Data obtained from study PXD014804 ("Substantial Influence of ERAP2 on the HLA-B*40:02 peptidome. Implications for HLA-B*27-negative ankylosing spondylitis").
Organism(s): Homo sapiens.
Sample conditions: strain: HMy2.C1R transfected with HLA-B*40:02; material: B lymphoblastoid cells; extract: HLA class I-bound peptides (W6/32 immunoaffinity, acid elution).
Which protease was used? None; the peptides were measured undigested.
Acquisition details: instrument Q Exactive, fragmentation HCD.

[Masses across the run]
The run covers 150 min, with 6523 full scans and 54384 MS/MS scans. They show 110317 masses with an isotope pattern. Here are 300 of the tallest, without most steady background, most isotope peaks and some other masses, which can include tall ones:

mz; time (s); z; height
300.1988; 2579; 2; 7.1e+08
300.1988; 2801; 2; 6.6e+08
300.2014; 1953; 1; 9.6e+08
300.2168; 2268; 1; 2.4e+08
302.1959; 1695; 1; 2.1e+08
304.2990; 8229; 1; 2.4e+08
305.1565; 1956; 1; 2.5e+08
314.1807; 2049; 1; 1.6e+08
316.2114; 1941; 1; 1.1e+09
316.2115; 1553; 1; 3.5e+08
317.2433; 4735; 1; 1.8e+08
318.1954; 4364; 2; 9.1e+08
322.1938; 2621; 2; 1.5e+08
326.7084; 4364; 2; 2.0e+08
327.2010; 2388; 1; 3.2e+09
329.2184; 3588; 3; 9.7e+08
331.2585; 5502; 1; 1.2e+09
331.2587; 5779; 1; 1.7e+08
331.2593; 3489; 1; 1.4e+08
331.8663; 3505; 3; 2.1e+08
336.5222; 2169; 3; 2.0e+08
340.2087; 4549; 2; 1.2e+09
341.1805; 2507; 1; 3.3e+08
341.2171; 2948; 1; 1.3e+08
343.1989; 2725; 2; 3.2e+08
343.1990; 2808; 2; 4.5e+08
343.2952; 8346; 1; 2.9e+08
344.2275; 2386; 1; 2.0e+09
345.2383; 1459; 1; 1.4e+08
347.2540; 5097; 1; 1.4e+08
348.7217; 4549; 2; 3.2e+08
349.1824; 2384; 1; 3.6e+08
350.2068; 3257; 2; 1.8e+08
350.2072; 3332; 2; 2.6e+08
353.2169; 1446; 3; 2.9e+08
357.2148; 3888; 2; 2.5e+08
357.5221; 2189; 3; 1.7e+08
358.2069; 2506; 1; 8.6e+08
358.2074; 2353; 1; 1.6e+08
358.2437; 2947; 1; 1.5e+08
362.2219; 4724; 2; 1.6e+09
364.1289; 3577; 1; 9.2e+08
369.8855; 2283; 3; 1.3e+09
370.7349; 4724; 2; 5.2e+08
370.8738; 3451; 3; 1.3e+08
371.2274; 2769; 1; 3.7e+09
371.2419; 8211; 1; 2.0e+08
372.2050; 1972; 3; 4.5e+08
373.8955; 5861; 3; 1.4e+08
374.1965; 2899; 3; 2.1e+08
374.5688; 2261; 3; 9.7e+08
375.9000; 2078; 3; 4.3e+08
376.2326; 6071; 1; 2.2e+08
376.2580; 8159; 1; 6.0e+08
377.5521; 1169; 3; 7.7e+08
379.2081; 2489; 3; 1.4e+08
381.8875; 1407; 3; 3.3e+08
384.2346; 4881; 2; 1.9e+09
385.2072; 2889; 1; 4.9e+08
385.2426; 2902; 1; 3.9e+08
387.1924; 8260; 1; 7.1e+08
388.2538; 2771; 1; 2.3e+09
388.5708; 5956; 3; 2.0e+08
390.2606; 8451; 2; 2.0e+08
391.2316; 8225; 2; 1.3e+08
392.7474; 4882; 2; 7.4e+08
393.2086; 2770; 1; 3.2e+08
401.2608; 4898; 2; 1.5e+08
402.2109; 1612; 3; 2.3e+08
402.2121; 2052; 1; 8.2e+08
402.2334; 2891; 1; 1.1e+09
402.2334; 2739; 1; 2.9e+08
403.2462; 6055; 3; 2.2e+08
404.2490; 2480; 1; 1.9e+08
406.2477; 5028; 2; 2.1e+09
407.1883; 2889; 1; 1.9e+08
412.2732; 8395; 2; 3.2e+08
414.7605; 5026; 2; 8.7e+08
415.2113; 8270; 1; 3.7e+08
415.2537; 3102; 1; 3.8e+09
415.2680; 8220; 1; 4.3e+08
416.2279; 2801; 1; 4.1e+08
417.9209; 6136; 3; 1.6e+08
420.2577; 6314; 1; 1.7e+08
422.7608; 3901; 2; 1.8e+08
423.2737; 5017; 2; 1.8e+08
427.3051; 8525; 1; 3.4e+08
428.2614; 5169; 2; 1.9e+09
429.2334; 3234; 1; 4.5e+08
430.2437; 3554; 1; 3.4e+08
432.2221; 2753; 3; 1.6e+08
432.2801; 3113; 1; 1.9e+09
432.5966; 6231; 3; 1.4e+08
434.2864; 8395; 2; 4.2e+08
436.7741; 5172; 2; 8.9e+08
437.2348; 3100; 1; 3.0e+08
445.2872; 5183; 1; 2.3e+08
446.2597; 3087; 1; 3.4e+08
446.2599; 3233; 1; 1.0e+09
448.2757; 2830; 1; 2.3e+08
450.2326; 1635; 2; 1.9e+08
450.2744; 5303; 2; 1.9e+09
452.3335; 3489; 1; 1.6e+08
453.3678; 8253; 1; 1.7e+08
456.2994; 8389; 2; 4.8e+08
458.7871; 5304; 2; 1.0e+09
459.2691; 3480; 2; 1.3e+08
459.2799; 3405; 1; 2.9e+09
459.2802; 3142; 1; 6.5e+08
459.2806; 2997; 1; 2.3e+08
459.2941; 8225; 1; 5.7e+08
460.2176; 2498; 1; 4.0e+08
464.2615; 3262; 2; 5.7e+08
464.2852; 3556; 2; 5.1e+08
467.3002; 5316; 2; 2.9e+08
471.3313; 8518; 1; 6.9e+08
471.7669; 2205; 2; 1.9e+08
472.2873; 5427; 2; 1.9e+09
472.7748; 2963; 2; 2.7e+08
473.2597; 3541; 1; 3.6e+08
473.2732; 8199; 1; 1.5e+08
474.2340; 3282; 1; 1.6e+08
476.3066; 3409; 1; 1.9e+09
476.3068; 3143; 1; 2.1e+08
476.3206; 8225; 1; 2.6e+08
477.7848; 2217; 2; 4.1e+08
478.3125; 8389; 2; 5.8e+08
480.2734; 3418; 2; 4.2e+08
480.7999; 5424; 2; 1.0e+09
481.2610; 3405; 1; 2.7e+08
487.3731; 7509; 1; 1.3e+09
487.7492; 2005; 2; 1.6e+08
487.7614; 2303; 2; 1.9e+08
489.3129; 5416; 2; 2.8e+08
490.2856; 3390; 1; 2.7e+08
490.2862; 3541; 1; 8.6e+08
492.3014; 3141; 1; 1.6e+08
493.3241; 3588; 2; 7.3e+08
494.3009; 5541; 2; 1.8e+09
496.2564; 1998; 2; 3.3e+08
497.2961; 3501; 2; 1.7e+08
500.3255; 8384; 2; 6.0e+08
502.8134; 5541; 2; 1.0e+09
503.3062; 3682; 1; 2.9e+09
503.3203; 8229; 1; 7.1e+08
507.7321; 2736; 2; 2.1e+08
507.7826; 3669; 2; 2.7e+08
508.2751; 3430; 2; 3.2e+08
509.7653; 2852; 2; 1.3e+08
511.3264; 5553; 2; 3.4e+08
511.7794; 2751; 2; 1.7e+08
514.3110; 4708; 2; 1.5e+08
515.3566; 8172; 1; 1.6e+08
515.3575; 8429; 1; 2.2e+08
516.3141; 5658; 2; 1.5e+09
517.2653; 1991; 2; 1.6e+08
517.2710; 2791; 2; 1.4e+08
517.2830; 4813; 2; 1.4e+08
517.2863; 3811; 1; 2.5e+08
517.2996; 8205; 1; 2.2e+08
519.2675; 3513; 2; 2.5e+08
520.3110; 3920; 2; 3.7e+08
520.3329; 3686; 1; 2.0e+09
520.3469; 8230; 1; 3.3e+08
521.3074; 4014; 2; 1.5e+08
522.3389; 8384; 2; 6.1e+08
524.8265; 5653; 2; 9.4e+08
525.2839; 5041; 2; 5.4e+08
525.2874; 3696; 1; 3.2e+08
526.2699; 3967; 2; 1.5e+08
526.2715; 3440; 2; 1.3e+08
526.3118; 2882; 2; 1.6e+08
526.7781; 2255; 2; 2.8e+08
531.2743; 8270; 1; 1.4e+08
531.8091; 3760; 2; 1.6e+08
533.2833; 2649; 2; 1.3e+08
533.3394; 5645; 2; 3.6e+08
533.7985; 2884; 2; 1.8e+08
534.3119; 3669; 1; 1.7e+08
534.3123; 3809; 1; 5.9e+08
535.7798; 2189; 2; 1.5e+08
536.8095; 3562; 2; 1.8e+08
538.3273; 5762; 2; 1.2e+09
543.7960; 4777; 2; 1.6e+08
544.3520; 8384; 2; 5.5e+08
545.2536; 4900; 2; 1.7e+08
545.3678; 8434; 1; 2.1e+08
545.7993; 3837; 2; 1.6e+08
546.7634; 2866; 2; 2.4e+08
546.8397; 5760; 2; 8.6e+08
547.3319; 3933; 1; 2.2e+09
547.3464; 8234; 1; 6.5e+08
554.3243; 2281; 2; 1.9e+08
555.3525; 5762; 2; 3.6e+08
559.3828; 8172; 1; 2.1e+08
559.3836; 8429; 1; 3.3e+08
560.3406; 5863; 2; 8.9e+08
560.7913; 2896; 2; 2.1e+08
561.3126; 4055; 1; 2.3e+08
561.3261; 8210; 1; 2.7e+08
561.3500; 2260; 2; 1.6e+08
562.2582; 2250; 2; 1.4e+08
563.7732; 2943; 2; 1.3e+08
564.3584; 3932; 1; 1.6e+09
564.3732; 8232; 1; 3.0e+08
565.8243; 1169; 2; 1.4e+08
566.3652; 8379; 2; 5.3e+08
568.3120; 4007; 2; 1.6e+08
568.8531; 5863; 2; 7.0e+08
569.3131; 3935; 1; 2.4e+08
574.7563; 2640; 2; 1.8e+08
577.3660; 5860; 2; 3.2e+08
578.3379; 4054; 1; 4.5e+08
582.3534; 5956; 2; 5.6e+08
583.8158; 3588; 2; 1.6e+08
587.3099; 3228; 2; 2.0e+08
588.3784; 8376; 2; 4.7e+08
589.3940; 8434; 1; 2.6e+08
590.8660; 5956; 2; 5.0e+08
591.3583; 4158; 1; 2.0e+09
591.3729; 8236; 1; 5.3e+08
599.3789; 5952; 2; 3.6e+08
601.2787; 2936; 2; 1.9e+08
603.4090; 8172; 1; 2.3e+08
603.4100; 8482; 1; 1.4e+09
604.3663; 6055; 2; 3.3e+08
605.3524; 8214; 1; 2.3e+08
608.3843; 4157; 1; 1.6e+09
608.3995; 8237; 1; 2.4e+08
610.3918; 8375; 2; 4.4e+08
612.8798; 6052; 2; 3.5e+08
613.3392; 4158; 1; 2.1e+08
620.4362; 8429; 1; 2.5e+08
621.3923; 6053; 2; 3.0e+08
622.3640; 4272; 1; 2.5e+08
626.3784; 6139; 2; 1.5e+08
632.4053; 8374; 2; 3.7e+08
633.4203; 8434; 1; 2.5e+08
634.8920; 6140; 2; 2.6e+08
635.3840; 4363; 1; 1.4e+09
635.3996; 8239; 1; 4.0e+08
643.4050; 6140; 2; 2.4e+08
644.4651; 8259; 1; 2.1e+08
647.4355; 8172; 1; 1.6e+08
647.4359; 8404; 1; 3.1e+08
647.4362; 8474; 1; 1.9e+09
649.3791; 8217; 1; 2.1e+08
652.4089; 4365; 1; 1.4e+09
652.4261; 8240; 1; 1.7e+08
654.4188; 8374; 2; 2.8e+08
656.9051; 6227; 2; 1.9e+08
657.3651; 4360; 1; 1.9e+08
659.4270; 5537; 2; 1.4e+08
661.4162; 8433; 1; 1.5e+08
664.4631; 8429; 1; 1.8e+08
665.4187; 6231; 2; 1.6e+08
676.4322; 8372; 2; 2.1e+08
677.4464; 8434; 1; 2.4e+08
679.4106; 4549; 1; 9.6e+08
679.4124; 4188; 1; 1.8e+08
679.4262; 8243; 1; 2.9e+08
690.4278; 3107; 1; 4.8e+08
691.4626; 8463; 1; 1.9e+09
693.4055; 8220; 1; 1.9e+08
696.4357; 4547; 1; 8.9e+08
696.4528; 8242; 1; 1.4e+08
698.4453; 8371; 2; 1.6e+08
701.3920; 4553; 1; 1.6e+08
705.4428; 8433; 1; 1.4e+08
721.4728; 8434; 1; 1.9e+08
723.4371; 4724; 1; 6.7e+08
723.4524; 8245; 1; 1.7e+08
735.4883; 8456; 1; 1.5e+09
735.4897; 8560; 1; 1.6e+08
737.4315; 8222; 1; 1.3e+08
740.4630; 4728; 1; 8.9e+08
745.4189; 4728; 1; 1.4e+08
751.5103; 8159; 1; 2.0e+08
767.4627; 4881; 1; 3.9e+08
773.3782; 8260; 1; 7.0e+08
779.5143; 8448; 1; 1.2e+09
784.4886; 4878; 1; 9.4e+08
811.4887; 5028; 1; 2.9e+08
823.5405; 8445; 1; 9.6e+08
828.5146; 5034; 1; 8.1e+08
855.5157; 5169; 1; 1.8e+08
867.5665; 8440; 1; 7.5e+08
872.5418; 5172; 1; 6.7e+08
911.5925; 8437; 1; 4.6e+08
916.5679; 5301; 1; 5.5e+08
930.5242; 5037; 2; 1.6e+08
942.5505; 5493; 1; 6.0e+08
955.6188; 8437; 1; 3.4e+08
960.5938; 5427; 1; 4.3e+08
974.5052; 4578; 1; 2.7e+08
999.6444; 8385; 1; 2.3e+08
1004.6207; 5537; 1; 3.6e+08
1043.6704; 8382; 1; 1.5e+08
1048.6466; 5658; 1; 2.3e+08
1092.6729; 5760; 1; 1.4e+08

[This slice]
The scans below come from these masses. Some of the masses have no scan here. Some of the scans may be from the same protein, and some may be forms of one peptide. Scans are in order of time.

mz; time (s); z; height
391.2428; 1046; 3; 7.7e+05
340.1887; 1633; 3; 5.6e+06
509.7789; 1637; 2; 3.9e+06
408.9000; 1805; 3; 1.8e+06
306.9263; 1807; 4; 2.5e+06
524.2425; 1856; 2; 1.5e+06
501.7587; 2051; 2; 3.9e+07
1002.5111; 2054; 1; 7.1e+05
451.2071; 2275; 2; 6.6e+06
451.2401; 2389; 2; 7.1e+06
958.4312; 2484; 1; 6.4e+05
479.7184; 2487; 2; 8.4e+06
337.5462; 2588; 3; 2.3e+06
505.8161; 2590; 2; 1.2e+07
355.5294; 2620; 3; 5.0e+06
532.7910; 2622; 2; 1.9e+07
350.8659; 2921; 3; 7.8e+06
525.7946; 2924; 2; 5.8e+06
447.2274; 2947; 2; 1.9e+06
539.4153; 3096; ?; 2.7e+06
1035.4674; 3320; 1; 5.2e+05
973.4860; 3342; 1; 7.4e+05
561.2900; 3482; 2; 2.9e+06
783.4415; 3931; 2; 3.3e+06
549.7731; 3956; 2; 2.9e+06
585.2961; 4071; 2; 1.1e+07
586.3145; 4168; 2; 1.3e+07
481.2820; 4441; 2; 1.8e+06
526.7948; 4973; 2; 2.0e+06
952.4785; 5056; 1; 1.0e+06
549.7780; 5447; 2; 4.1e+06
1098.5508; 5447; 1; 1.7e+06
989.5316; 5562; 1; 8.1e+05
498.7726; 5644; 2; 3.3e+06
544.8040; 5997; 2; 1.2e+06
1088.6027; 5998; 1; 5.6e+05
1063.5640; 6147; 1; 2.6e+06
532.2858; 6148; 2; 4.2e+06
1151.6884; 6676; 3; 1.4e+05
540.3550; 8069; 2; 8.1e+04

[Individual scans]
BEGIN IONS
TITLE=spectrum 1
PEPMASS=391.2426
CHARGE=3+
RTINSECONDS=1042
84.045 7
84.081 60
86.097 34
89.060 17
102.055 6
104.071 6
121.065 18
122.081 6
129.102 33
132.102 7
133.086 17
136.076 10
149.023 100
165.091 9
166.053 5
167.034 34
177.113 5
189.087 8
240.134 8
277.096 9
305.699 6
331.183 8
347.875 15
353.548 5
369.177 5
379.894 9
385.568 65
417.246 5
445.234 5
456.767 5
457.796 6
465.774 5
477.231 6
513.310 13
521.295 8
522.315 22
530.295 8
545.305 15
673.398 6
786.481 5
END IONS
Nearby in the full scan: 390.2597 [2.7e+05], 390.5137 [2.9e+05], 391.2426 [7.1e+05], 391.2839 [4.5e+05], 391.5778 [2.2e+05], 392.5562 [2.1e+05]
Peak annotations: 84.045 -> imm. E-H2O, 84.081 -> imm. K-NH3, 86.097 -> imm. L/I, 102.055 -> imm. E, 121.065 -> b2-NH3++, 132.102 -> y1+, 240.134 -> b2-H2O+, 305.699 -> b5-NH3++, 385.568 -> precursor-NH3+++, 417.246 -> y3+, 457.796 -> y7++, 513.310 -> y8-H2O++, 522.315 -> y8++, 545.305 -> y4+, 673.398 -> y5+, 786.481 -> y6+
Suggested sequence: KEKLKQERL (confidence 0.99)
Source protein: RRP15-like protein (RRP15, Q9Y3B9)

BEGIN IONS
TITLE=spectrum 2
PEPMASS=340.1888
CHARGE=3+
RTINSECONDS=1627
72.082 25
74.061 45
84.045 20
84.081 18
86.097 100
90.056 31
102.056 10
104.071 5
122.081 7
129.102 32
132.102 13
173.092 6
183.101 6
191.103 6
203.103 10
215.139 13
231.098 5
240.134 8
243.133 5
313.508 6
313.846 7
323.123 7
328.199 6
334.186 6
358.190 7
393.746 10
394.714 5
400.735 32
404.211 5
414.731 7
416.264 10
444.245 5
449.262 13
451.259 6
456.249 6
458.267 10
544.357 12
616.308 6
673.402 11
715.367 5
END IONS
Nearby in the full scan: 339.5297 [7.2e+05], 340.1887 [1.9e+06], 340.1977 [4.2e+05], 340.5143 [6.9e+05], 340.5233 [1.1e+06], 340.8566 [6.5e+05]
Peak annotations: 72.082 -> imm. V, 74.061 -> imm. T, 84.045 -> imm. E-H2O, 84.081 -> imm. K-NH3, 86.097 -> imm. L/I, 90.056 -> y1+, 102.056 -> imm. E, 173.092 -> y2-H2O+, 191.103 -> y2+, 334.186 -> precursor-H2O+++, 358.190 -> b6++, 414.731 -> b7++, 456.249 -> b8-H2O++, 616.308 -> b5+, 715.367 -> b6+
Suggested sequence: SERKDVLTA (confidence 0.98)
Source protein: SUN domain-containing protein 1 (SUN1, O94901)

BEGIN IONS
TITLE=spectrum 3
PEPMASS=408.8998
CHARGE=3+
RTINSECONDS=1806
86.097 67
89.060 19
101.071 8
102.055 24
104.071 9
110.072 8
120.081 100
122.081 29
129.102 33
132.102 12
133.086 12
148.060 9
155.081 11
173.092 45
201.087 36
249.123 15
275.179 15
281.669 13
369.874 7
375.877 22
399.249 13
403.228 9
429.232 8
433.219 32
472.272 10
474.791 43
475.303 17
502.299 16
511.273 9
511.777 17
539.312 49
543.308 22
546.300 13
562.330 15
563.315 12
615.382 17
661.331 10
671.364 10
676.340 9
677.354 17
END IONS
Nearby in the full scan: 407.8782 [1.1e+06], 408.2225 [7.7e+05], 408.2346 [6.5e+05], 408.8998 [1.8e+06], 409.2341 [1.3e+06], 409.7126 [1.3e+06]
Peak annotations: 102.055 -> imm. E, 120.081 -> imm. F, 249.123 -> a2+, 275.179 -> y4++, 403.228 -> precursor-NH3+++, 474.791 -> y7++, 539.312 -> y8++, 543.308 -> b4-H2O+, 676.340 -> b5+
Suggested sequence: FEKRDFRKV (confidence 0.90)
Source protein: DnaJ homolog subfamily C member 7 (DNAJC7, Q99615)

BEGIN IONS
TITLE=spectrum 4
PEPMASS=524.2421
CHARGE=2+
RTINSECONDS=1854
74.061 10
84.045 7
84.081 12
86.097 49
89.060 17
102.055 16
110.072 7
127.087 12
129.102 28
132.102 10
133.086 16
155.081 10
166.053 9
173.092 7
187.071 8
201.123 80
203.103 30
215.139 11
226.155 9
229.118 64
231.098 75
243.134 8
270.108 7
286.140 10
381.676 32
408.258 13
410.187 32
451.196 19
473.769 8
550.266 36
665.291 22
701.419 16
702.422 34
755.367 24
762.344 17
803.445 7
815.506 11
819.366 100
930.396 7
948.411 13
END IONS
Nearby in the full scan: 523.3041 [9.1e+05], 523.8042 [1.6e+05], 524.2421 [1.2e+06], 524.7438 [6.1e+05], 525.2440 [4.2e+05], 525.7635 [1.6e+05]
Peak annotations: 84.045 -> imm. E-H2O, 102.055 -> imm. E, 127.087 -> internal GP-CO, 155.081 -> internal GP, 166.053 -> y1+, 187.071 -> internal EG, 201.123 -> a2+, 229.118 -> b2+, 231.098 -> y2-CH4SO+, 270.108 -> internal GPD, 286.140 -> b3+, 381.676 -> y6++, 410.187 -> y7++, 451.196 -> y3+, 550.266 -> y4+, 665.291 -> y5+, 755.367 -> y7-CH4SO+, 762.344 -> y6+, 819.366 -> y7+, 930.396 -> y8-H2O+, 948.411 -> y8+
Suggested sequence: VEGPDVREM[Oxidation] (confidence 0.99)
Source protein: Malonyl-CoA decarboxylase, mitochondrial (MLYCD, O95822)

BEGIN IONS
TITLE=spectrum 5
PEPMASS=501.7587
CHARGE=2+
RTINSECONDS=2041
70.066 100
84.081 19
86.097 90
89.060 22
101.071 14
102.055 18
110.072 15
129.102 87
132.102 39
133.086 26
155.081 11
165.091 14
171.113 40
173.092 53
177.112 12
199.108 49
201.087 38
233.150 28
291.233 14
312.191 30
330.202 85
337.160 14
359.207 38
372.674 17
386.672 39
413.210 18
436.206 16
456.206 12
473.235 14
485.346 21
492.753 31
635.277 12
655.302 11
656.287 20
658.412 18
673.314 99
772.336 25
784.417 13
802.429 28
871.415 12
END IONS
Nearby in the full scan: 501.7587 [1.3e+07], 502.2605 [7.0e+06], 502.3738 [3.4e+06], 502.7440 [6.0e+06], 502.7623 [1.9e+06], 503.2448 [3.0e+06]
Peak annotations: 70.066 -> imm. P, 84.081 -> imm. K-NH3, 86.097 -> imm. L/I, 101.071 -> imm. Q, 102.055 -> imm. E, 132.102 -> y1+, 171.113 -> internal PT-CO, 173.092 -> a2+, 199.108 -> internal PT, 201.087 -> b2+, 233.150 -> y2+, 312.191 -> y3-H2O+, 330.202 -> y3+, 337.160 -> b6++, 436.206 -> b8++, 456.206 -> internal EQPT, 473.235 -> internal KSEQ, 492.753 -> precursor-H2O++, 655.302 -> b6-H2O+, 656.287 -> b6-NH3+, 673.314 -> b6+, 784.417 -> y7-H2O+, 802.429 -> y7+, 871.415 -> b8+
Suggested sequence: AEKSEQPTL (confidence 0.99)
Source protein: WD repeat-containing protein 75 (WDR75, Q8IWA0)

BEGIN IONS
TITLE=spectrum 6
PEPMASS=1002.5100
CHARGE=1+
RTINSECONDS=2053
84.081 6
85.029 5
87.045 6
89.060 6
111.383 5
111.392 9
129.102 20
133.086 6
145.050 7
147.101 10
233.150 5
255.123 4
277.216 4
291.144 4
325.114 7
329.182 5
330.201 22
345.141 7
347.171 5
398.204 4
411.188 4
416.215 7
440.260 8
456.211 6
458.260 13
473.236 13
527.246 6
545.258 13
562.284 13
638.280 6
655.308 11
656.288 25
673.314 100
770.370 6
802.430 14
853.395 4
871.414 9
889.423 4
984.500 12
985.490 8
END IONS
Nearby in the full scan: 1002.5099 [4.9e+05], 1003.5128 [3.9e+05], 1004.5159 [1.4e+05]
The same neutral mass as scan 5, in a different charge state and at about the same time. The peaks in common include that scan's b6+, b8+, y2+, y3+ and y7+.
Peak annotations: 84.081 -> imm. K-NH3, 233.150 -> y2+, 329.182 -> b3+, 330.201 -> y3+, 345.141 -> internal SEQ, 398.204 -> b4-H2O+, 416.215 -> b4+, 456.211 -> internal EQPT, 458.260 -> y4+, 473.236 -> internal KSEQ, 527.246 -> b5-H2O+, 545.258 -> b5+, 655.308 -> b6-H2O+, 656.288 -> b6-NH3+, 673.314 -> b6+, 770.370 -> b7+, 802.430 -> y7+, 871.414 -> b8+, 984.500 -> precursor-H2O+, 985.490 -> precursor-NH3+
Suggested sequence: AEKSEQPTL (confidence 0.99)
Source protein: WD repeat-containing protein 75 (WDR75, Q8IWA0)

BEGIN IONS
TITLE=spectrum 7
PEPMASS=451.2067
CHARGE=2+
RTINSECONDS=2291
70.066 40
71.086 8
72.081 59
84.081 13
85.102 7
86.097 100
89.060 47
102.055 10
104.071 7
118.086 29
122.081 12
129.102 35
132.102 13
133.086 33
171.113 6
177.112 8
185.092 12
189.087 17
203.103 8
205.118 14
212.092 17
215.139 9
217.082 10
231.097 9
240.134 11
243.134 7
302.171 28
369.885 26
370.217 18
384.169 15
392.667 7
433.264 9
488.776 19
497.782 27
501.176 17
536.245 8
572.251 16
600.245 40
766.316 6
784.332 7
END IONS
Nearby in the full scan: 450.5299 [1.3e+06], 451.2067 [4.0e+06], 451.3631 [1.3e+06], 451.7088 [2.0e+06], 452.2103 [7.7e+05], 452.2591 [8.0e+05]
Peak annotations: 70.066 -> imm. P, 72.081 -> imm. V, 102.055 -> imm. E, 118.086 -> y1+, 189.087 -> a2+, 205.118 -> y2+, 217.082 -> b2+, 302.171 -> y3+, 384.169 -> internal M[Oxidation]HV, 392.667 -> b7++, 501.176 -> b4+, 536.245 -> b5-CH4SO+, 572.251 -> a5+, 600.245 -> b5+, 766.316 -> b7-H2O+, 784.332 -> b7+
Suggested sequence: SEM[Oxidation]HVPSV (confidence 0.99)
Source protein: Phosphatidylinositol 4,5-bisphosphate 3-kinase catalytic subunit delta isoform (PIK3CD, O00329)

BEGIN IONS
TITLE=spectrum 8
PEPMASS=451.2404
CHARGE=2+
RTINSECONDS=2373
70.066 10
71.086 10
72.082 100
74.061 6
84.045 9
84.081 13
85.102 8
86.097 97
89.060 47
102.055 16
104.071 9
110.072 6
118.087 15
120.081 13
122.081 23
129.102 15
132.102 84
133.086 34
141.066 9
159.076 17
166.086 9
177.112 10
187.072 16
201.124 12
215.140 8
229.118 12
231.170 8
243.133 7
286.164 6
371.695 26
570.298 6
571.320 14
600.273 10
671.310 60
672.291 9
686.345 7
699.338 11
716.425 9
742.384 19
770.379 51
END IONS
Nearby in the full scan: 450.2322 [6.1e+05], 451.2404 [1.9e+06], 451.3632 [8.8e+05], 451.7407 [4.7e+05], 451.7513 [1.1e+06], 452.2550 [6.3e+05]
Peak annotations: 72.082 -> imm. V, 84.045 -> imm. E-H2O, 86.097 -> imm. L/I, 102.055 -> imm. E, 132.102 -> y1+, 159.076 -> a2+, 187.072 -> b2+, 231.170 -> y2+, 600.273 -> b6+, 671.310 -> b7+, 742.384 -> a8+, 770.379 -> b8+
Suggested sequence: GEGRAEAVL (confidence 0.90) or GEQERAVI (confidence 0.10)
Source protein: DNA polymerase delta catalytic subunit (POLD1, P28340)

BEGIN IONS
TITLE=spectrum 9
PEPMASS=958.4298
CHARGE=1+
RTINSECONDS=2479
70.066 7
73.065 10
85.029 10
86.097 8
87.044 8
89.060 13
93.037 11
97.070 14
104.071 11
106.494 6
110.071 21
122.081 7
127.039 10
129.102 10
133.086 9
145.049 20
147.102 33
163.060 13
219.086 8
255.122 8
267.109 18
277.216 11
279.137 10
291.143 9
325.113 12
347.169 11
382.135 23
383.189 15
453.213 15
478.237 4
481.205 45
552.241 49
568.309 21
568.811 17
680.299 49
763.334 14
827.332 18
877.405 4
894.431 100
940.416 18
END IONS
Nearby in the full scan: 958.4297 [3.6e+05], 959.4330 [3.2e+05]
Peak annotations: 86.097 -> imm. L/I, 110.071 -> imm. H, 267.109 -> b2+, 279.137 -> y2+, 382.135 -> b3+, 478.237 -> y4+, 481.205 -> b4+, 552.241 -> b5+, 680.299 -> b6+, 763.334 -> b7-CH4SO+, 827.332 -> b7+, 894.431 -> precursor-CH4SO+, 940.416 -> precursor-H2O+
Suggested sequence: HEDVAQM[Oxidation]L (confidence 0.99)
Source protein: Phosphatidylinositol 4,5-bisphosphate 3-kinase catalytic subunit delta isoform (PIK3CD, O00329)

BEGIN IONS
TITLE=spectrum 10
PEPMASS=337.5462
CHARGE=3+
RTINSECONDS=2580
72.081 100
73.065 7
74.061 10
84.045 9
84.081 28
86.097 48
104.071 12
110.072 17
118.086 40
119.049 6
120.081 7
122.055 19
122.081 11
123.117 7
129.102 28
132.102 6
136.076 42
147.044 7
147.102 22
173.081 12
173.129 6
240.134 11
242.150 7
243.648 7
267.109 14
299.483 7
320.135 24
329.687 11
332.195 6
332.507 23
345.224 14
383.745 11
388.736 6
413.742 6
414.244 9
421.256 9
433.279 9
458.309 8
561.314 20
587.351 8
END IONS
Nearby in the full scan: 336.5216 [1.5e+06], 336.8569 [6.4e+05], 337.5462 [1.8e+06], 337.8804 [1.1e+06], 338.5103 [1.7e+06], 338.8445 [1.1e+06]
Peak annotations: 72.081 -> imm. V, 74.061 -> imm. T, 84.045 -> imm. E-H2O, 84.081 -> imm. K-NH3, 86.097 -> imm. L/I, 118.086 -> y1+, 240.134 -> b2-H2O+, 242.150 -> b4++, 388.736 -> b7-H2O++
Suggested sequence: KEKPPITVV (confidence 0.90)
Source protein: Phosphoribosyl pyrophosphate synthase-associated protein 1 (PRPSAP1, Q14558) (or a close relative)

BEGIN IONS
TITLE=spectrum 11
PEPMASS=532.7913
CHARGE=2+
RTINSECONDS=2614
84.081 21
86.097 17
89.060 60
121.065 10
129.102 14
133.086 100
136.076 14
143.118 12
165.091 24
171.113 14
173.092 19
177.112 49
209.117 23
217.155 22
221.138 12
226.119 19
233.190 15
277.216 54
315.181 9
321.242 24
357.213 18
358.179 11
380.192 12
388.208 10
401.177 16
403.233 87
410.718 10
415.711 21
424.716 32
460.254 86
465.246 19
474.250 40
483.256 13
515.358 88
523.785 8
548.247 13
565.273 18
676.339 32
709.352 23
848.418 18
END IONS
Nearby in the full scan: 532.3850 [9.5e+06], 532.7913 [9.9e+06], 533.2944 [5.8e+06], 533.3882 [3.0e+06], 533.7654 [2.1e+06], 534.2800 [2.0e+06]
Peak annotations: 84.081 -> imm. K-NH3, 217.155 -> y2+, 380.192 -> b6-H2O++, 401.177 -> b3+, 415.711 -> b7-H2O++, 424.716 -> b7++, 465.246 -> b8-H2O++, 474.250 -> b8++, 523.785 -> precursor-H2O++, 548.247 -> b4+, 676.339 -> b5+, 848.418 -> b7+
Suggested sequence: REDFKTAVV (confidence 0.99)
Source protein: EF-hand calcium-binding domain-containing protein 11 (EFCAB11, Q9BUY7)

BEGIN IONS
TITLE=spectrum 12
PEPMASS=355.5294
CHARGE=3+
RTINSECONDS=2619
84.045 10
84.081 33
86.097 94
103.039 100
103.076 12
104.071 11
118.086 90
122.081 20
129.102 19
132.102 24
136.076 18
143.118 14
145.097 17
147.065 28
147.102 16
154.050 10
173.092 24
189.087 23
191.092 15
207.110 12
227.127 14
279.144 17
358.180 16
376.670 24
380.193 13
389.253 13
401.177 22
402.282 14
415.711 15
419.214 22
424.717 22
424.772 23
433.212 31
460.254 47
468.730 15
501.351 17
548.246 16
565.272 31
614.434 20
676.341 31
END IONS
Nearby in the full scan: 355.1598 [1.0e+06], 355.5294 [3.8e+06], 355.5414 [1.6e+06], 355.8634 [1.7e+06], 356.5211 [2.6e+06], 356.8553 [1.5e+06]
Same neutral mass as scan 11, at another charge and at about the same time. Recurring here: that scan's b3+, b4+, b5+ and b7++.
Peak annotations: 84.045 -> imm. E-H2O, 84.081 -> imm. K-NH3, 118.086 -> y1+, 380.193 -> b6-H2O++, 401.177 -> b3+, 415.711 -> b7-H2O++, 424.717 -> b7++, 548.246 -> b4+, 676.341 -> b5+
Suggested sequence: REDFKTAVV (confidence 0.99)
Source protein: EF-hand calcium-binding domain-containing protein 11 (EFCAB11, Q9BUY7)

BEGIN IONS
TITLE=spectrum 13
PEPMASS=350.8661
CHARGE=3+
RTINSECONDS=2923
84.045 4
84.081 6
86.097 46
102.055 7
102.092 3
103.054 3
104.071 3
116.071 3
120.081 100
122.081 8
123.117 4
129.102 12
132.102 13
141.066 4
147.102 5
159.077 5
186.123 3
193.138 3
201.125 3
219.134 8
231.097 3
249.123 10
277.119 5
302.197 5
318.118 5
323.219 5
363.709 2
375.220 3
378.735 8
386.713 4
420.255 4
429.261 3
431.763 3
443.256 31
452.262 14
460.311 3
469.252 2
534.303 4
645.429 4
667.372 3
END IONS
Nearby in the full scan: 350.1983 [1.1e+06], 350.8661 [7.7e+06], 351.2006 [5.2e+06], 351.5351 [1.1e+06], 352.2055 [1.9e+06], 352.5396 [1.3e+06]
Peak annotations: 84.045 -> imm. E-H2O, 84.081 -> imm. K-NH3, 86.097 -> imm. L/I, 102.055 -> imm. E, 120.081 -> imm. F, 132.102 -> y1+, 186.123 -> internal GK, 201.125 -> y2-H2O+, 219.134 -> y2+, 249.123 -> a2+, 277.119 -> b2+, 323.219 -> y6++, 378.735 -> y7-H2O++, 443.256 -> y8-H2O++, 452.262 -> y8++, 460.311 -> y4+, 645.429 -> y6+
Suggested sequence: FEEGKKISL (confidence 0.99)
Source protein: Golgi reassembly-stacking protein 2 (GORASP2, Q9H8Y8)

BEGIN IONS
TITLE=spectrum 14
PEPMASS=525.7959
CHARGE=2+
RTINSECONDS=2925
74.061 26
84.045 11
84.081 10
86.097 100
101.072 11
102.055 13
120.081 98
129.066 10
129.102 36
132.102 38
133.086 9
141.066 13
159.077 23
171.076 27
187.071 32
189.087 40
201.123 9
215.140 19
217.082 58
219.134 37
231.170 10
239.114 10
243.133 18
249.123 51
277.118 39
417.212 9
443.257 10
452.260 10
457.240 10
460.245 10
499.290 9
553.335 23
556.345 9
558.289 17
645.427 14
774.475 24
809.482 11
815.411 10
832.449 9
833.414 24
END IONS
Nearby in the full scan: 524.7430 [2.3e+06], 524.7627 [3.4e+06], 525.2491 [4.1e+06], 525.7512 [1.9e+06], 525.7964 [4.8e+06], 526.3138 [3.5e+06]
Same neutral mass as scan 13, in a different charge state and at about the same time. Shared peaks include scan 13's b2+, y1+, y2+, y6+ and y8++.
Peak annotations: 84.045 -> imm. E-H2O, 84.081 -> imm. K-NH3, 86.097 -> imm. L/I, 102.055 -> imm. E, 120.081 -> imm. F, 132.102 -> y1+, 159.077 -> internal EG-CO, 187.071 -> internal EG, 201.123 -> y2-H2O+, 219.134 -> y2+, 249.123 -> a2+, 277.118 -> b2+, 443.257 -> y8-H2O++, 452.260 -> y8++, 460.245 -> b8++, 645.427 -> y6+, 774.475 -> y7+, 832.449 -> b7+
Suggested sequence: FEEGKKISL (confidence 0.99)
Source protein: Golgi reassembly-stacking protein 2 (GORASP2, Q9H8Y8)

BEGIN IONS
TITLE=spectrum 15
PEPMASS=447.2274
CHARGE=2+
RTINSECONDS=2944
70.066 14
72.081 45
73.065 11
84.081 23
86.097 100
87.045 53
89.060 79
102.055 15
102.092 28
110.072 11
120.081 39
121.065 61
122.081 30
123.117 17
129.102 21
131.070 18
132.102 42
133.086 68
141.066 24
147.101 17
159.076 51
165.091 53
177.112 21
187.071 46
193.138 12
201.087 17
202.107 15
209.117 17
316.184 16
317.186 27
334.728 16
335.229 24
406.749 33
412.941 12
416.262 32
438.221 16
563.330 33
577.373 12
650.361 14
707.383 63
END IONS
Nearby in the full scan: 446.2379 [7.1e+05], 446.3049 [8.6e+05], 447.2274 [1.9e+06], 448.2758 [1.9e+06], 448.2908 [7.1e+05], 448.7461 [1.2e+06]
Peak annotations: 86.097 -> imm. L/I, 102.055 -> imm. E, 120.081 -> imm. F, 132.102 -> y1+, 159.076 -> a2+, 187.071 -> b2+, 416.262 -> y4+, 438.221 -> precursor-H2O++, 563.330 -> y5+, 650.361 -> y6+, 707.383 -> y7+
Suggested sequence: GEGSFGRAL (confidence 0.95)
Source protein: Serine/threonine-protein kinase Nek3 (NEK3, P51956)

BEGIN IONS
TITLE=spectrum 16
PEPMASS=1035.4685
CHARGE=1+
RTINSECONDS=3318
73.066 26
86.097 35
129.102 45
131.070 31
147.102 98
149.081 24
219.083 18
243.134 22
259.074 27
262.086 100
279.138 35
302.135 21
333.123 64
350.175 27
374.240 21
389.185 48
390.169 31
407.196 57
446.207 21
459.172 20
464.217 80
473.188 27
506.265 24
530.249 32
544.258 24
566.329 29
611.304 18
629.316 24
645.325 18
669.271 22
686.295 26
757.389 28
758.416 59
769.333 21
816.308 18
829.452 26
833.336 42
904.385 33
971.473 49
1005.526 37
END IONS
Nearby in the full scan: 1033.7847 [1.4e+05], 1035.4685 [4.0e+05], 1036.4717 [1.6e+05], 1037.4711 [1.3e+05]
Peak annotations: 86.097 -> imm. L/I, 243.134 -> b2+, 333.123 -> internal NM[Oxidation]A, 350.175 -> y3+, 446.207 -> y4-H2O+, 459.172 -> internal EDDV, 464.217 -> y4+, 473.188 -> b4+, 669.271 -> b6-NH3+, 686.295 -> b6+, 769.333 -> b7-CH4SO+, 816.308 -> b7-NH3+, 833.336 -> b7+, 971.473 -> precursor-CH4SO+
Suggested sequence: IEDDVNM[Oxidation]AI (confidence 0.99)
Source protein: DNA replication licensing factor MCM2 (MCM2, P49736)

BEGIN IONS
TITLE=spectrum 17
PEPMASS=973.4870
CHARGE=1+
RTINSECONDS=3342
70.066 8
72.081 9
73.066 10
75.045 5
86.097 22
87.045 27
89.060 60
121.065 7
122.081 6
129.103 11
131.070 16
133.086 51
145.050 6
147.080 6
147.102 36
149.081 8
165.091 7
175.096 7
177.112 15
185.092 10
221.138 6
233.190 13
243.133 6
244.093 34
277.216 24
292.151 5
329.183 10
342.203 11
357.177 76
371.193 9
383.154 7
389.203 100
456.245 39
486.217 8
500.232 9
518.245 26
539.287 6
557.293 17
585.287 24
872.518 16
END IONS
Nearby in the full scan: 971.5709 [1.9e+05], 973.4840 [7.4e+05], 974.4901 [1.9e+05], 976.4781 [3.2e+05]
Peak annotations: 70.066 -> imm. P, 72.081 -> imm. V, 86.097 -> imm. L/I, 185.092 -> internal PS, 243.133 -> internal EL, 244.093 -> b2+, 292.151 -> y3+, 329.183 -> a3+, 342.203 -> internal ELV, 357.177 -> b3+, 371.193 -> y4-H2O+, 389.203 -> y4+, 456.245 -> b4+, 500.232 -> y5-H2O+, 518.245 -> y5+, 557.293 -> a5+, 585.287 -> b5+
Suggested sequence: NELVEPSSV (confidence 0.99)
Source protein: E3 ubiquitin-protein ligase RNF6 (RNF6, Q9Y252)

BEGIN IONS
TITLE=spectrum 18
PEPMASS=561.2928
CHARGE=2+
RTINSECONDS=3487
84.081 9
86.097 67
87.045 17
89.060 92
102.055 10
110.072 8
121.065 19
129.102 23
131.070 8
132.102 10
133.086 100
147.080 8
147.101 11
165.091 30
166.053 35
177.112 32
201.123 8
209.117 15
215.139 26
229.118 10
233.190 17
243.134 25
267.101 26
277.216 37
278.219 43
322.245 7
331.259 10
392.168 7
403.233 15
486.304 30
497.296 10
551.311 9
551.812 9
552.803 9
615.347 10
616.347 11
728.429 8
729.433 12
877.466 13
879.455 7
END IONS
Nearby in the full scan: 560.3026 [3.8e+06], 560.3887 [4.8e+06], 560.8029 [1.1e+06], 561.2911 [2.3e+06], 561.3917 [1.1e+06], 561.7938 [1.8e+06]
Peak annotations: 84.081 -> imm. K-NH3, 86.097 -> imm. L/I, 102.055 -> imm. E, 166.053 -> y1+, 215.139 -> a2+, 243.134 -> b2+, 267.101 -> y2+, 879.455 -> y7+
Suggested sequence: LEKLEELTM[Oxidation] (confidence 0.90)
Source protein: Nucleolar protein 56 (NOP56, O00567)

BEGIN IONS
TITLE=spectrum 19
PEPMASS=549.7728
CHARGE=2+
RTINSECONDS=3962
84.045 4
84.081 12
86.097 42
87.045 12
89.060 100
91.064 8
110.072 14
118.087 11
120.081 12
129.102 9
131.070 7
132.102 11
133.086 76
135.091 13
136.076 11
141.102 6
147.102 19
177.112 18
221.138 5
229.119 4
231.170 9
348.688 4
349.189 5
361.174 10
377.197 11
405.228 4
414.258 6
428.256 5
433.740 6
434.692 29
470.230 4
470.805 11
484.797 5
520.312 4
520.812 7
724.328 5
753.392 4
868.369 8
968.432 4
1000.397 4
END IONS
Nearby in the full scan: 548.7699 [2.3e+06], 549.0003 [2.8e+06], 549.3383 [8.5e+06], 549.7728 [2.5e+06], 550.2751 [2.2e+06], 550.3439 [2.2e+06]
Peak annotations: 84.045 -> imm. E-H2O, 86.097 -> imm. L/I, 110.072 -> imm. H, 120.081 -> imm. F, 132.102 -> y1+, 231.170 -> y2+, 361.174 -> b6++, 434.692 -> b7++, 868.369 -> b7+
Suggested sequence: HEHIFGM[Oxidation]VL (confidence 0.90)
Source protein: Fumarylacetoacetase (FAH, P16930)

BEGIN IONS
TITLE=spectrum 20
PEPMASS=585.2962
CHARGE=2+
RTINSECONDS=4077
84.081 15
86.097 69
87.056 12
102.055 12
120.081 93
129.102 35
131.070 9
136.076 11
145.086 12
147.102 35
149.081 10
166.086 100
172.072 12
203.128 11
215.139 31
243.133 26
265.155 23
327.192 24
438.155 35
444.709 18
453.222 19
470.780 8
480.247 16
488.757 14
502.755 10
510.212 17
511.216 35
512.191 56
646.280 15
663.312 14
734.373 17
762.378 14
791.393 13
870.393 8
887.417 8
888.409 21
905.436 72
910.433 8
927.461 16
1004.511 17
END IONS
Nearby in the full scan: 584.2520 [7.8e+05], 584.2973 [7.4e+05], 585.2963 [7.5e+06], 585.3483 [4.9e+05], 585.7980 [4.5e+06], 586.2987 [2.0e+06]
Peak annotations: 84.081 -> imm. K-NH3, 86.097 -> imm. L/I, 87.056 -> imm. N, 102.055 -> imm. E, 120.081 -> imm. F, 166.086 -> y1+, 172.072 -> internal GN, 215.139 -> a2+, 243.133 -> b2+, 265.155 -> y2+, 444.709 -> b8-NH3++, 453.222 -> b8++, 502.755 -> b9++, 734.373 -> b6+, 791.393 -> b7+, 888.409 -> b8-NH3+, 905.436 -> b8+, 910.433 -> y8-NH3+, 927.461 -> y8+, 1004.511 -> b9+
Suggested sequence: LEKSFEGNVF (confidence 0.99)
Source protein: Cell cycle control protein 50A (TMEM30A, Q9NV96)

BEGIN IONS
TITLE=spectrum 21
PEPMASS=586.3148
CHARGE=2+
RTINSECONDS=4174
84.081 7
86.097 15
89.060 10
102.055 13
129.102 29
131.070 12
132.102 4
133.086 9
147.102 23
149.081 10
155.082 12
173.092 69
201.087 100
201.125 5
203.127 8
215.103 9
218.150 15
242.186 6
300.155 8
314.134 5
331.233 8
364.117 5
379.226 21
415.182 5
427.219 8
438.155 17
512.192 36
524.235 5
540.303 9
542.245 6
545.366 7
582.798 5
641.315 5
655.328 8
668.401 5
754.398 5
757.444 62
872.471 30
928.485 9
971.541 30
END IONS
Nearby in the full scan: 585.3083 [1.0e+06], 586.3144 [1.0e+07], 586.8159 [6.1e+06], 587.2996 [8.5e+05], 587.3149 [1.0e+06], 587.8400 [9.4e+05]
Peak annotations: 84.081 -> imm. K-NH3, 86.097 -> imm. L/I, 102.055 -> imm. E, 173.092 -> a2+, 201.087 -> b2+, 201.125 -> y2-NH3+, 215.103 -> internal VD, 218.150 -> y2+, 242.186 -> internal LK, 300.155 -> b3+, 314.134 -> internal PDT, 331.233 -> y3+, 379.226 -> y7++, 415.182 -> b4+, 427.219 -> internal PDTI, 540.303 -> internal PDTIL, 545.366 -> y5+, 668.401 -> internal PDTILK, 757.444 -> y7+, 872.471 -> y8+, 971.541 -> y9+
Suggested sequence: AEVDPDTILKA (confidence 0.99)
Source protein: Polymerase delta-interacting protein 3 (POLDIP3, Q9BY77)

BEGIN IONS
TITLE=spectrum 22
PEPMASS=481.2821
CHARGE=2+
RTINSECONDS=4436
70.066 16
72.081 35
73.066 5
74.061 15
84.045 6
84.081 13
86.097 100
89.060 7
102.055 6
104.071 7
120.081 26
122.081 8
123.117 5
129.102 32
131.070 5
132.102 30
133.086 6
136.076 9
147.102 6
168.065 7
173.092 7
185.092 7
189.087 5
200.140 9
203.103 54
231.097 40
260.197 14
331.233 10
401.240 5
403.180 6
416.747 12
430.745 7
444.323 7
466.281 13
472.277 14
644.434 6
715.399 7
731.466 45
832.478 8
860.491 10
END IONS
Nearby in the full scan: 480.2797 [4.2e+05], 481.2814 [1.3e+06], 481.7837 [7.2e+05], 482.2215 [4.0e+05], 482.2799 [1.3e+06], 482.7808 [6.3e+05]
Peak annotations: 74.061 -> a1+, 84.045 -> imm. E-H2O, 84.081 -> imm. K-NH3, 86.097 -> imm. L/I, 102.055 -> imm. E, 132.102 -> y1+, 200.140 -> internal AK, 203.103 -> a2+, 231.097 -> b2+, 260.197 -> y2+, 331.233 -> y3+, 401.240 -> internal SSLL, 472.277 -> precursor-H2O++, 644.434 -> y6+, 731.466 -> y7+
Suggested sequence: TESSLLAKL (confidence 0.99)
Source protein: Dual specificity protein kinase TTK (TTK, P33981)

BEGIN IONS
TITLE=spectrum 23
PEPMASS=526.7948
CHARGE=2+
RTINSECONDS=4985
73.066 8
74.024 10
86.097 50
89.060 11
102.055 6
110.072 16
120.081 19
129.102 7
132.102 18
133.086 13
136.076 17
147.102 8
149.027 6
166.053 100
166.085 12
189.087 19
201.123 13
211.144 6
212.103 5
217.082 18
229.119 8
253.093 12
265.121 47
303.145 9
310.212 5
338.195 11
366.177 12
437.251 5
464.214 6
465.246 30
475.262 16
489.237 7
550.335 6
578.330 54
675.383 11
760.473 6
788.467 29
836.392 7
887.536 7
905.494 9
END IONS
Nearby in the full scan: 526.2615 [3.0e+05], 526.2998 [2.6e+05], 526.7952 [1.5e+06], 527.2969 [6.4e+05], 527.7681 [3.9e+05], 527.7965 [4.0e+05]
Peak annotations: 86.097 -> imm. L/I, 102.055 -> y1-CH4SO+, 110.072 -> imm. H, 166.053 -> y1+, 201.123 -> y2-CH4SO+, 211.144 -> internal LP, 229.119 -> internal DL, 253.093 -> b2+, 265.121 -> y2+, 310.212 -> internal VLP, 338.195 -> b6++, 366.177 -> b3+, 437.251 -> a4+, 465.246 -> b4+, 475.262 -> y4+, 550.335 -> a5+, 578.330 -> b5+, 675.383 -> b6+, 760.473 -> a7+, 788.467 -> b7+, 887.536 -> b8+
Suggested sequence: HDLVLPLVM[Oxidation] (confidence 0.99)
Source protein: Proline-, glutamic acid- and leucine-rich protein 1 (PELP1, Q8IZL8)

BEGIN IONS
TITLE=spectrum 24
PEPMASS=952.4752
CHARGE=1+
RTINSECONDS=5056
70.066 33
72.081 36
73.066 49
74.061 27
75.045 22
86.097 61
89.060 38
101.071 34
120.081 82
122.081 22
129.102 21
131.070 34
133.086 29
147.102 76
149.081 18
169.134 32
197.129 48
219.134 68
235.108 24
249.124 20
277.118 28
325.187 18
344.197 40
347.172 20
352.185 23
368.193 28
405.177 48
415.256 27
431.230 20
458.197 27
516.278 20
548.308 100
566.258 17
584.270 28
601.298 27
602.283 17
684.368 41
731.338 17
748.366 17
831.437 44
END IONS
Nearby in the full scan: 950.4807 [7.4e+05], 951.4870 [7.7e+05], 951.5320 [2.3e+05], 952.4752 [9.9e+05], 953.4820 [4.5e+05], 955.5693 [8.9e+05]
Peak annotations: 70.066 -> imm. P, 72.081 -> imm. V, 101.071 -> imm. Q, 120.081 -> imm. F, 249.124 -> a2+, 277.118 -> b2+, 325.187 -> internal QPV, 344.197 -> internal PVF, 352.185 -> y3+, 405.177 -> b3+, 431.230 -> internal PVFS, 548.308 -> y5+, 584.270 -> b5-NH3+, 601.298 -> b5+, 731.338 -> b6-NH3+, 748.366 -> b6+
Suggested sequence: FEQPVFSV (confidence 0.98)
Source protein: Dual specificity protein kinase TTK (TTK, P33981)

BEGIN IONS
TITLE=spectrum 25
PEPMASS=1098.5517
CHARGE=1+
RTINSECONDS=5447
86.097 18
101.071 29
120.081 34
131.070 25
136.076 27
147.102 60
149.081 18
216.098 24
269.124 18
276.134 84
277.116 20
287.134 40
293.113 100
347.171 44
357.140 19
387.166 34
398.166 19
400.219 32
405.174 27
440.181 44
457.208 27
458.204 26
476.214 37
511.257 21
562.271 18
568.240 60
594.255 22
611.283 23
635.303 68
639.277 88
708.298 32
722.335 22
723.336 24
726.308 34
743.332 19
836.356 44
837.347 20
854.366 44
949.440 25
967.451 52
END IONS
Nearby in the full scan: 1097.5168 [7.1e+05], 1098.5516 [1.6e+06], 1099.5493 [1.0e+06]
Peak annotations: 86.097 -> imm. L/I, 101.071 -> imm. Q, 120.081 -> imm. F, 136.076 -> imm. Y, 216.098 -> internal SQ, 269.124 -> internal QAS-H2O, 276.134 -> internal FQ, 277.116 -> internal EF, 287.134 -> internal QAS, 293.113 -> b2+, 347.171 -> internal FQA, 387.166 -> internal EFQ-H2O, 400.219 -> internal ASQL, 405.174 -> internal EFQ, 440.181 -> b3+, 476.214 -> internal EFQA, 568.240 -> b4+, 611.283 -> a5+, 639.277 -> b5+, 708.298 -> b6-H2O+, 726.308 -> b6+, 836.356 -> b7-H2O+, 837.347 -> b7-NH3+, 854.366 -> b7+, 949.440 -> b8-H2O+, 967.451 -> b8+
Suggested sequence: YEFQASQLL (confidence 0.99)
Source protein: Leucine-rich repeat and WD repeat-containing protein 1 (LRWD1, Q9UFC0)

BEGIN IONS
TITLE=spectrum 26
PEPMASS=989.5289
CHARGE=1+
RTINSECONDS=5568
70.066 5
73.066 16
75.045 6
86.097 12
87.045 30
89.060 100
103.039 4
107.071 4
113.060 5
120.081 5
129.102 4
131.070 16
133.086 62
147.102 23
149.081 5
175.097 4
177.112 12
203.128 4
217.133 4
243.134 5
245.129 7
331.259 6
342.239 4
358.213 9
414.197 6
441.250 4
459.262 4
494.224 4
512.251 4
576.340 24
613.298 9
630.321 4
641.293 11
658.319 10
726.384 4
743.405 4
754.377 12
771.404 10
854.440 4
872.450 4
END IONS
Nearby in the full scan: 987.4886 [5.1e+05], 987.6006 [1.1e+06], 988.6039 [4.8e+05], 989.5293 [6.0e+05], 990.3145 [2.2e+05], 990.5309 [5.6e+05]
Peak annotations: 70.066 -> imm. P, 86.097 -> imm. L/I, 120.081 -> imm. F, 243.134 -> b2+, 358.213 -> internal PFL, 414.197 -> b4+, 459.262 -> internal PFLT, 494.224 -> b5-NH3+, 576.340 -> y5+, 630.321 -> a6+, 641.293 -> b6-NH3+, 658.319 -> b6+, 743.405 -> a7+, 754.377 -> b7-NH3+, 771.404 -> b7+, 854.440 -> b8-H2O+, 872.450 -> b8+
Suggested sequence: LEGNPFLTV (confidence 0.99)
Source protein: Leucine-rich repeat and WD repeat-containing protein 1 (LRWD1, Q9UFC0)

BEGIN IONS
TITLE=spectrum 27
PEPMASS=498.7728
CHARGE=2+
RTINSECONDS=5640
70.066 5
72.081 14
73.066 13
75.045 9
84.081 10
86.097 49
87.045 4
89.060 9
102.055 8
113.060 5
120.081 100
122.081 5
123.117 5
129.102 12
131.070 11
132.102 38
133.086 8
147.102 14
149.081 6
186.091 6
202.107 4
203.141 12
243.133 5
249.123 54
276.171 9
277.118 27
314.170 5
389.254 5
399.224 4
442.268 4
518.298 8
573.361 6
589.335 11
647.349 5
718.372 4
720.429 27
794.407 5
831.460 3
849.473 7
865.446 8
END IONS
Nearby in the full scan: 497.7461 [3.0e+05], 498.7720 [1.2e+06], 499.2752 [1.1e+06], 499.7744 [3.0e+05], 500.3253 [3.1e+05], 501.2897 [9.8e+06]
Peak annotations: 84.081 -> imm. K-NH3, 86.097 -> imm. L/I, 102.055 -> imm. E, 120.081 -> imm. F, 132.102 -> y1+, 203.141 -> y2+, 243.133 -> internal LE, 249.123 -> a2+, 276.171 -> internal FK, 277.118 -> b2+, 314.170 -> y3-H2O+, 389.254 -> internal FKL, 442.268 -> internal KLEA, 518.298 -> internal EFKL, 573.361 -> y5+, 647.349 -> b5-H2O+, 720.429 -> y6+, 794.407 -> b6+, 831.460 -> y7-H2O+, 849.473 -> y7+, 865.446 -> b7+
Suggested sequence: FEFKLEAL (confidence 0.99)
Source protein: Constitutive coactivator of peroxisome proliferator-activated receptor gamma (FAM120B, Q96EK7)

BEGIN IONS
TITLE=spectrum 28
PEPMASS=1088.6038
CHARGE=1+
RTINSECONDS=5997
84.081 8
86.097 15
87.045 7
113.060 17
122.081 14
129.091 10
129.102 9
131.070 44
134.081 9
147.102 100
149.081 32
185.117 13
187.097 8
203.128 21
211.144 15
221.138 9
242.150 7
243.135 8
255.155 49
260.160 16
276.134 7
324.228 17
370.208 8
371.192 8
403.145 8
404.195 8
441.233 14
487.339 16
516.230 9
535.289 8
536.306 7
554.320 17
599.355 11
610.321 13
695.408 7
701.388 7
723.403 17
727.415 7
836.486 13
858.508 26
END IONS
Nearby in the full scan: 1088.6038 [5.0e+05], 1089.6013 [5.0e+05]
Peak annotations: 86.097 -> imm. L/I, 242.150 -> y2-H2O+, 260.160 -> y2+, 370.208 -> y3-H2O+, 441.233 -> b4+, 535.289 -> y4+, 536.306 -> b5-H2O+, 554.320 -> b5+, 701.388 -> b6+, 858.508 -> y7+
Suggested sequence: TEPLIFQQL (confidence 0.99)
Source protein: DNA polymerase delta catalytic subunit (POLD1, P28340)

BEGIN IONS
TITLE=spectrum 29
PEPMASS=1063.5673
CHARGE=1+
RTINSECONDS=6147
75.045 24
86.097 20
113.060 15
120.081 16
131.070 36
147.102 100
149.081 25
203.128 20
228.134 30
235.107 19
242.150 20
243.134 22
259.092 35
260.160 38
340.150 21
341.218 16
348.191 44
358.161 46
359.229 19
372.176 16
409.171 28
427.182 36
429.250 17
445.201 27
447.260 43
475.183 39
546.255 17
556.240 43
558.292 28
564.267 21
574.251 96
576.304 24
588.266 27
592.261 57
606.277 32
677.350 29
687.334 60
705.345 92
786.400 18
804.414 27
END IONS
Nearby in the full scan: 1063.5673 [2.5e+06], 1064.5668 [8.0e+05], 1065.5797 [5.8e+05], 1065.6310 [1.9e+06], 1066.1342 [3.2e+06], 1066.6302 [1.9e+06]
Peak annotations: 86.097 -> imm. L/I, 120.081 -> imm. F, 228.134 -> internal VQ, 235.107 -> internal SF, 242.150 -> y2-H2O+, 259.092 -> b2+, 260.160 -> y2+, 341.218 -> y3-H2O+, 348.191 -> internal SFI, 358.161 -> b3+, 359.229 -> y3+, 427.182 -> b4-H2O+, 447.260 -> internal VSFI, 564.267 -> a5+, 574.251 -> b5-H2O+, 592.261 -> b5+, 677.350 -> a6+, 687.334 -> b6-H2O+, 705.345 -> b6+, 786.400 -> b7-H2O+, 804.414 -> b7+
Suggested sequence: EEVSFIVQL (confidence 0.99)
Source protein: Microtubule-associated serine/threonine-protein kinase 3 (MAST3, O60307)

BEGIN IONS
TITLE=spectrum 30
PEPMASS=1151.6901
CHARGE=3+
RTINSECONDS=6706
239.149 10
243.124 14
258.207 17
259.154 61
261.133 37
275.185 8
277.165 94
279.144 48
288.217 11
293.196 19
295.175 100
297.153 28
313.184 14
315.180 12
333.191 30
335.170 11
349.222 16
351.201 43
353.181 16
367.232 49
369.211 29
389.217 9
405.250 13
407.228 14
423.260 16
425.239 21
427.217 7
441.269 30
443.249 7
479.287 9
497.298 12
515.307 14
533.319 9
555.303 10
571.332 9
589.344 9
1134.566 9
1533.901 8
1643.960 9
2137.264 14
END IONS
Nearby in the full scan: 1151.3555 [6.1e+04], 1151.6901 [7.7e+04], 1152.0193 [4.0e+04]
Peak annotations: nothing assigned
Suggested sequence: no confident match

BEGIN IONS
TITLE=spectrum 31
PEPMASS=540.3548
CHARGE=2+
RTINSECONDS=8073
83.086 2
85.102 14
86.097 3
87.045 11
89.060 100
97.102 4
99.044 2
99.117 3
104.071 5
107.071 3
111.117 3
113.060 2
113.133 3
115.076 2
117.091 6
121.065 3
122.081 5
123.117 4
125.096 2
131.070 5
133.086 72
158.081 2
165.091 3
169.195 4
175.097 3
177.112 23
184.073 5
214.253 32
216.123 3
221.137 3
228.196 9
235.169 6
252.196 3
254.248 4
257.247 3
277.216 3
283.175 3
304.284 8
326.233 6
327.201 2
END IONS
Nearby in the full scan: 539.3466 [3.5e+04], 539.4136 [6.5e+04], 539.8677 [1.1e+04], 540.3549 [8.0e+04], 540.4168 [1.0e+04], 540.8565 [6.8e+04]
Peak annotations: nothing assigned
Suggested sequence: unassigned

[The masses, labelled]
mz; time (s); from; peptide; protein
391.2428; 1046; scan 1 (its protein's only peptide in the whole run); KEKLKQERL; RRP15 (rests on one peptide)
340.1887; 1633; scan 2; SERKDVLTA; SUN1
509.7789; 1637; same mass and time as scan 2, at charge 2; SERKDVLTA; SUN1
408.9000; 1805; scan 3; FEKRDFRKV; DNAJC7
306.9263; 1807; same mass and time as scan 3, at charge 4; FEKRDFRKV; DNAJC7
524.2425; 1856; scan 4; VEGPDVREM[Oxidation]; MLYCD
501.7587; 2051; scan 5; AEKSEQPTL; WDR75
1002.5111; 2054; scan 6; AEKSEQPTL; WDR75
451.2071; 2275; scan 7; SEM[Oxidation]HVPSV; PIK3CD
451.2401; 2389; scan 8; GEGRAEAVL; POLD1
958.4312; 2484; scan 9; HEDVAQM[Oxidation]L; PIK3CD
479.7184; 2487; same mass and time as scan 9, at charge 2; HEDVAQM[Oxidation]L; PIK3CD
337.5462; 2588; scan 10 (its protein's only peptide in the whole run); KEKPPITVV; PRPSAP1 (or a close relative) (rests on one peptide)
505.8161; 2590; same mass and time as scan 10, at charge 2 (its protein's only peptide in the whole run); KEKPPITVV; PRPSAP1 (or a close relative) (rests on one peptide)
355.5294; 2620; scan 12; REDFKTAVV; EFCAB11
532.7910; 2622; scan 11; REDFKTAVV; EFCAB11
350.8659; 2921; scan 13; FEEGKKISL; GORASP2
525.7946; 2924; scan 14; FEEGKKISL; GORASP2
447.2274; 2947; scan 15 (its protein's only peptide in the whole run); GEGSFGRAL; NEK3 (rests on one peptide)
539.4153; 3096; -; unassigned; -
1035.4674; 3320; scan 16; IEDDVNM[Oxidation]AI; MCM2
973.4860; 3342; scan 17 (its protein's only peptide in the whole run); NELVEPSSV; RNF6 (rests on one peptide)
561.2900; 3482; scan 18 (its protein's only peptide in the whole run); LEKLEELTM[Oxidation]; NOP56 (rests on one peptide)
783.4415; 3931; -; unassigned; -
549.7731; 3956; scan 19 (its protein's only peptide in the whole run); HEHIFGM[Oxidation]VL; FAH (rests on one peptide)
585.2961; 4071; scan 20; LEKSFEGNVF; TMEM30A
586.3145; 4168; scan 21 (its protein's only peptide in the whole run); AEVDPDTILKA; POLDIP3 (rests on one peptide)
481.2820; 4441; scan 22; TESSLLAKL; TTK
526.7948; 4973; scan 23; HDLVLPLVM[Oxidation]; PELP1
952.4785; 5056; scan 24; FEQPVFSV; TTK
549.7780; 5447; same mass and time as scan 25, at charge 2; YEFQASQLL; LRWD1
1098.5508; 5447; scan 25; YEFQASQLL; LRWD1
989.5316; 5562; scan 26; LEGNPFLTV; LRWD1
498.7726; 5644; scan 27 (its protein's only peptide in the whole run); FEFKLEAL; FAM120B (rests on one peptide)
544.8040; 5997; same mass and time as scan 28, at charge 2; TEPLIFQQL; POLD1
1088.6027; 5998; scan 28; TEPLIFQQL; POLD1
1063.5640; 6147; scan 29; EEVSFIVQL; MAST3
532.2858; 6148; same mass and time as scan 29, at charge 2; EEVSFIVQL; MAST3
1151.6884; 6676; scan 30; unassigned; -
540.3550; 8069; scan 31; unassigned; -

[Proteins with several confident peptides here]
- Scans 7 and 9: 2 peptides of Phosphatidylinositol 4,5-bisphosphate 3-kinase catalytic subunit delta isoform (PIK3CD, O00329). These scans cover residues 558-565 and 653-660 of its 1044 residues.
- Scans 8 and 28: 2 peptides of DNA polymerase delta catalytic subunit (POLD1, P28340). These scans cover residues 91-99 and 975-983 of its 1107 residues.
- Scans 22 and 24: 2 peptides of Dual specificity protein kinase TTK (TTK, P33981). These scans cover residues 360-368 and 425-432 of its 857 residues.
- Scans 25 and 26: 2 peptides of Leucine-rich repeat and WD repeat-containing protein 1 (LRWD1, Q9UFC0). These scans cover residues 98-106 and 429-437 of its 647 residues.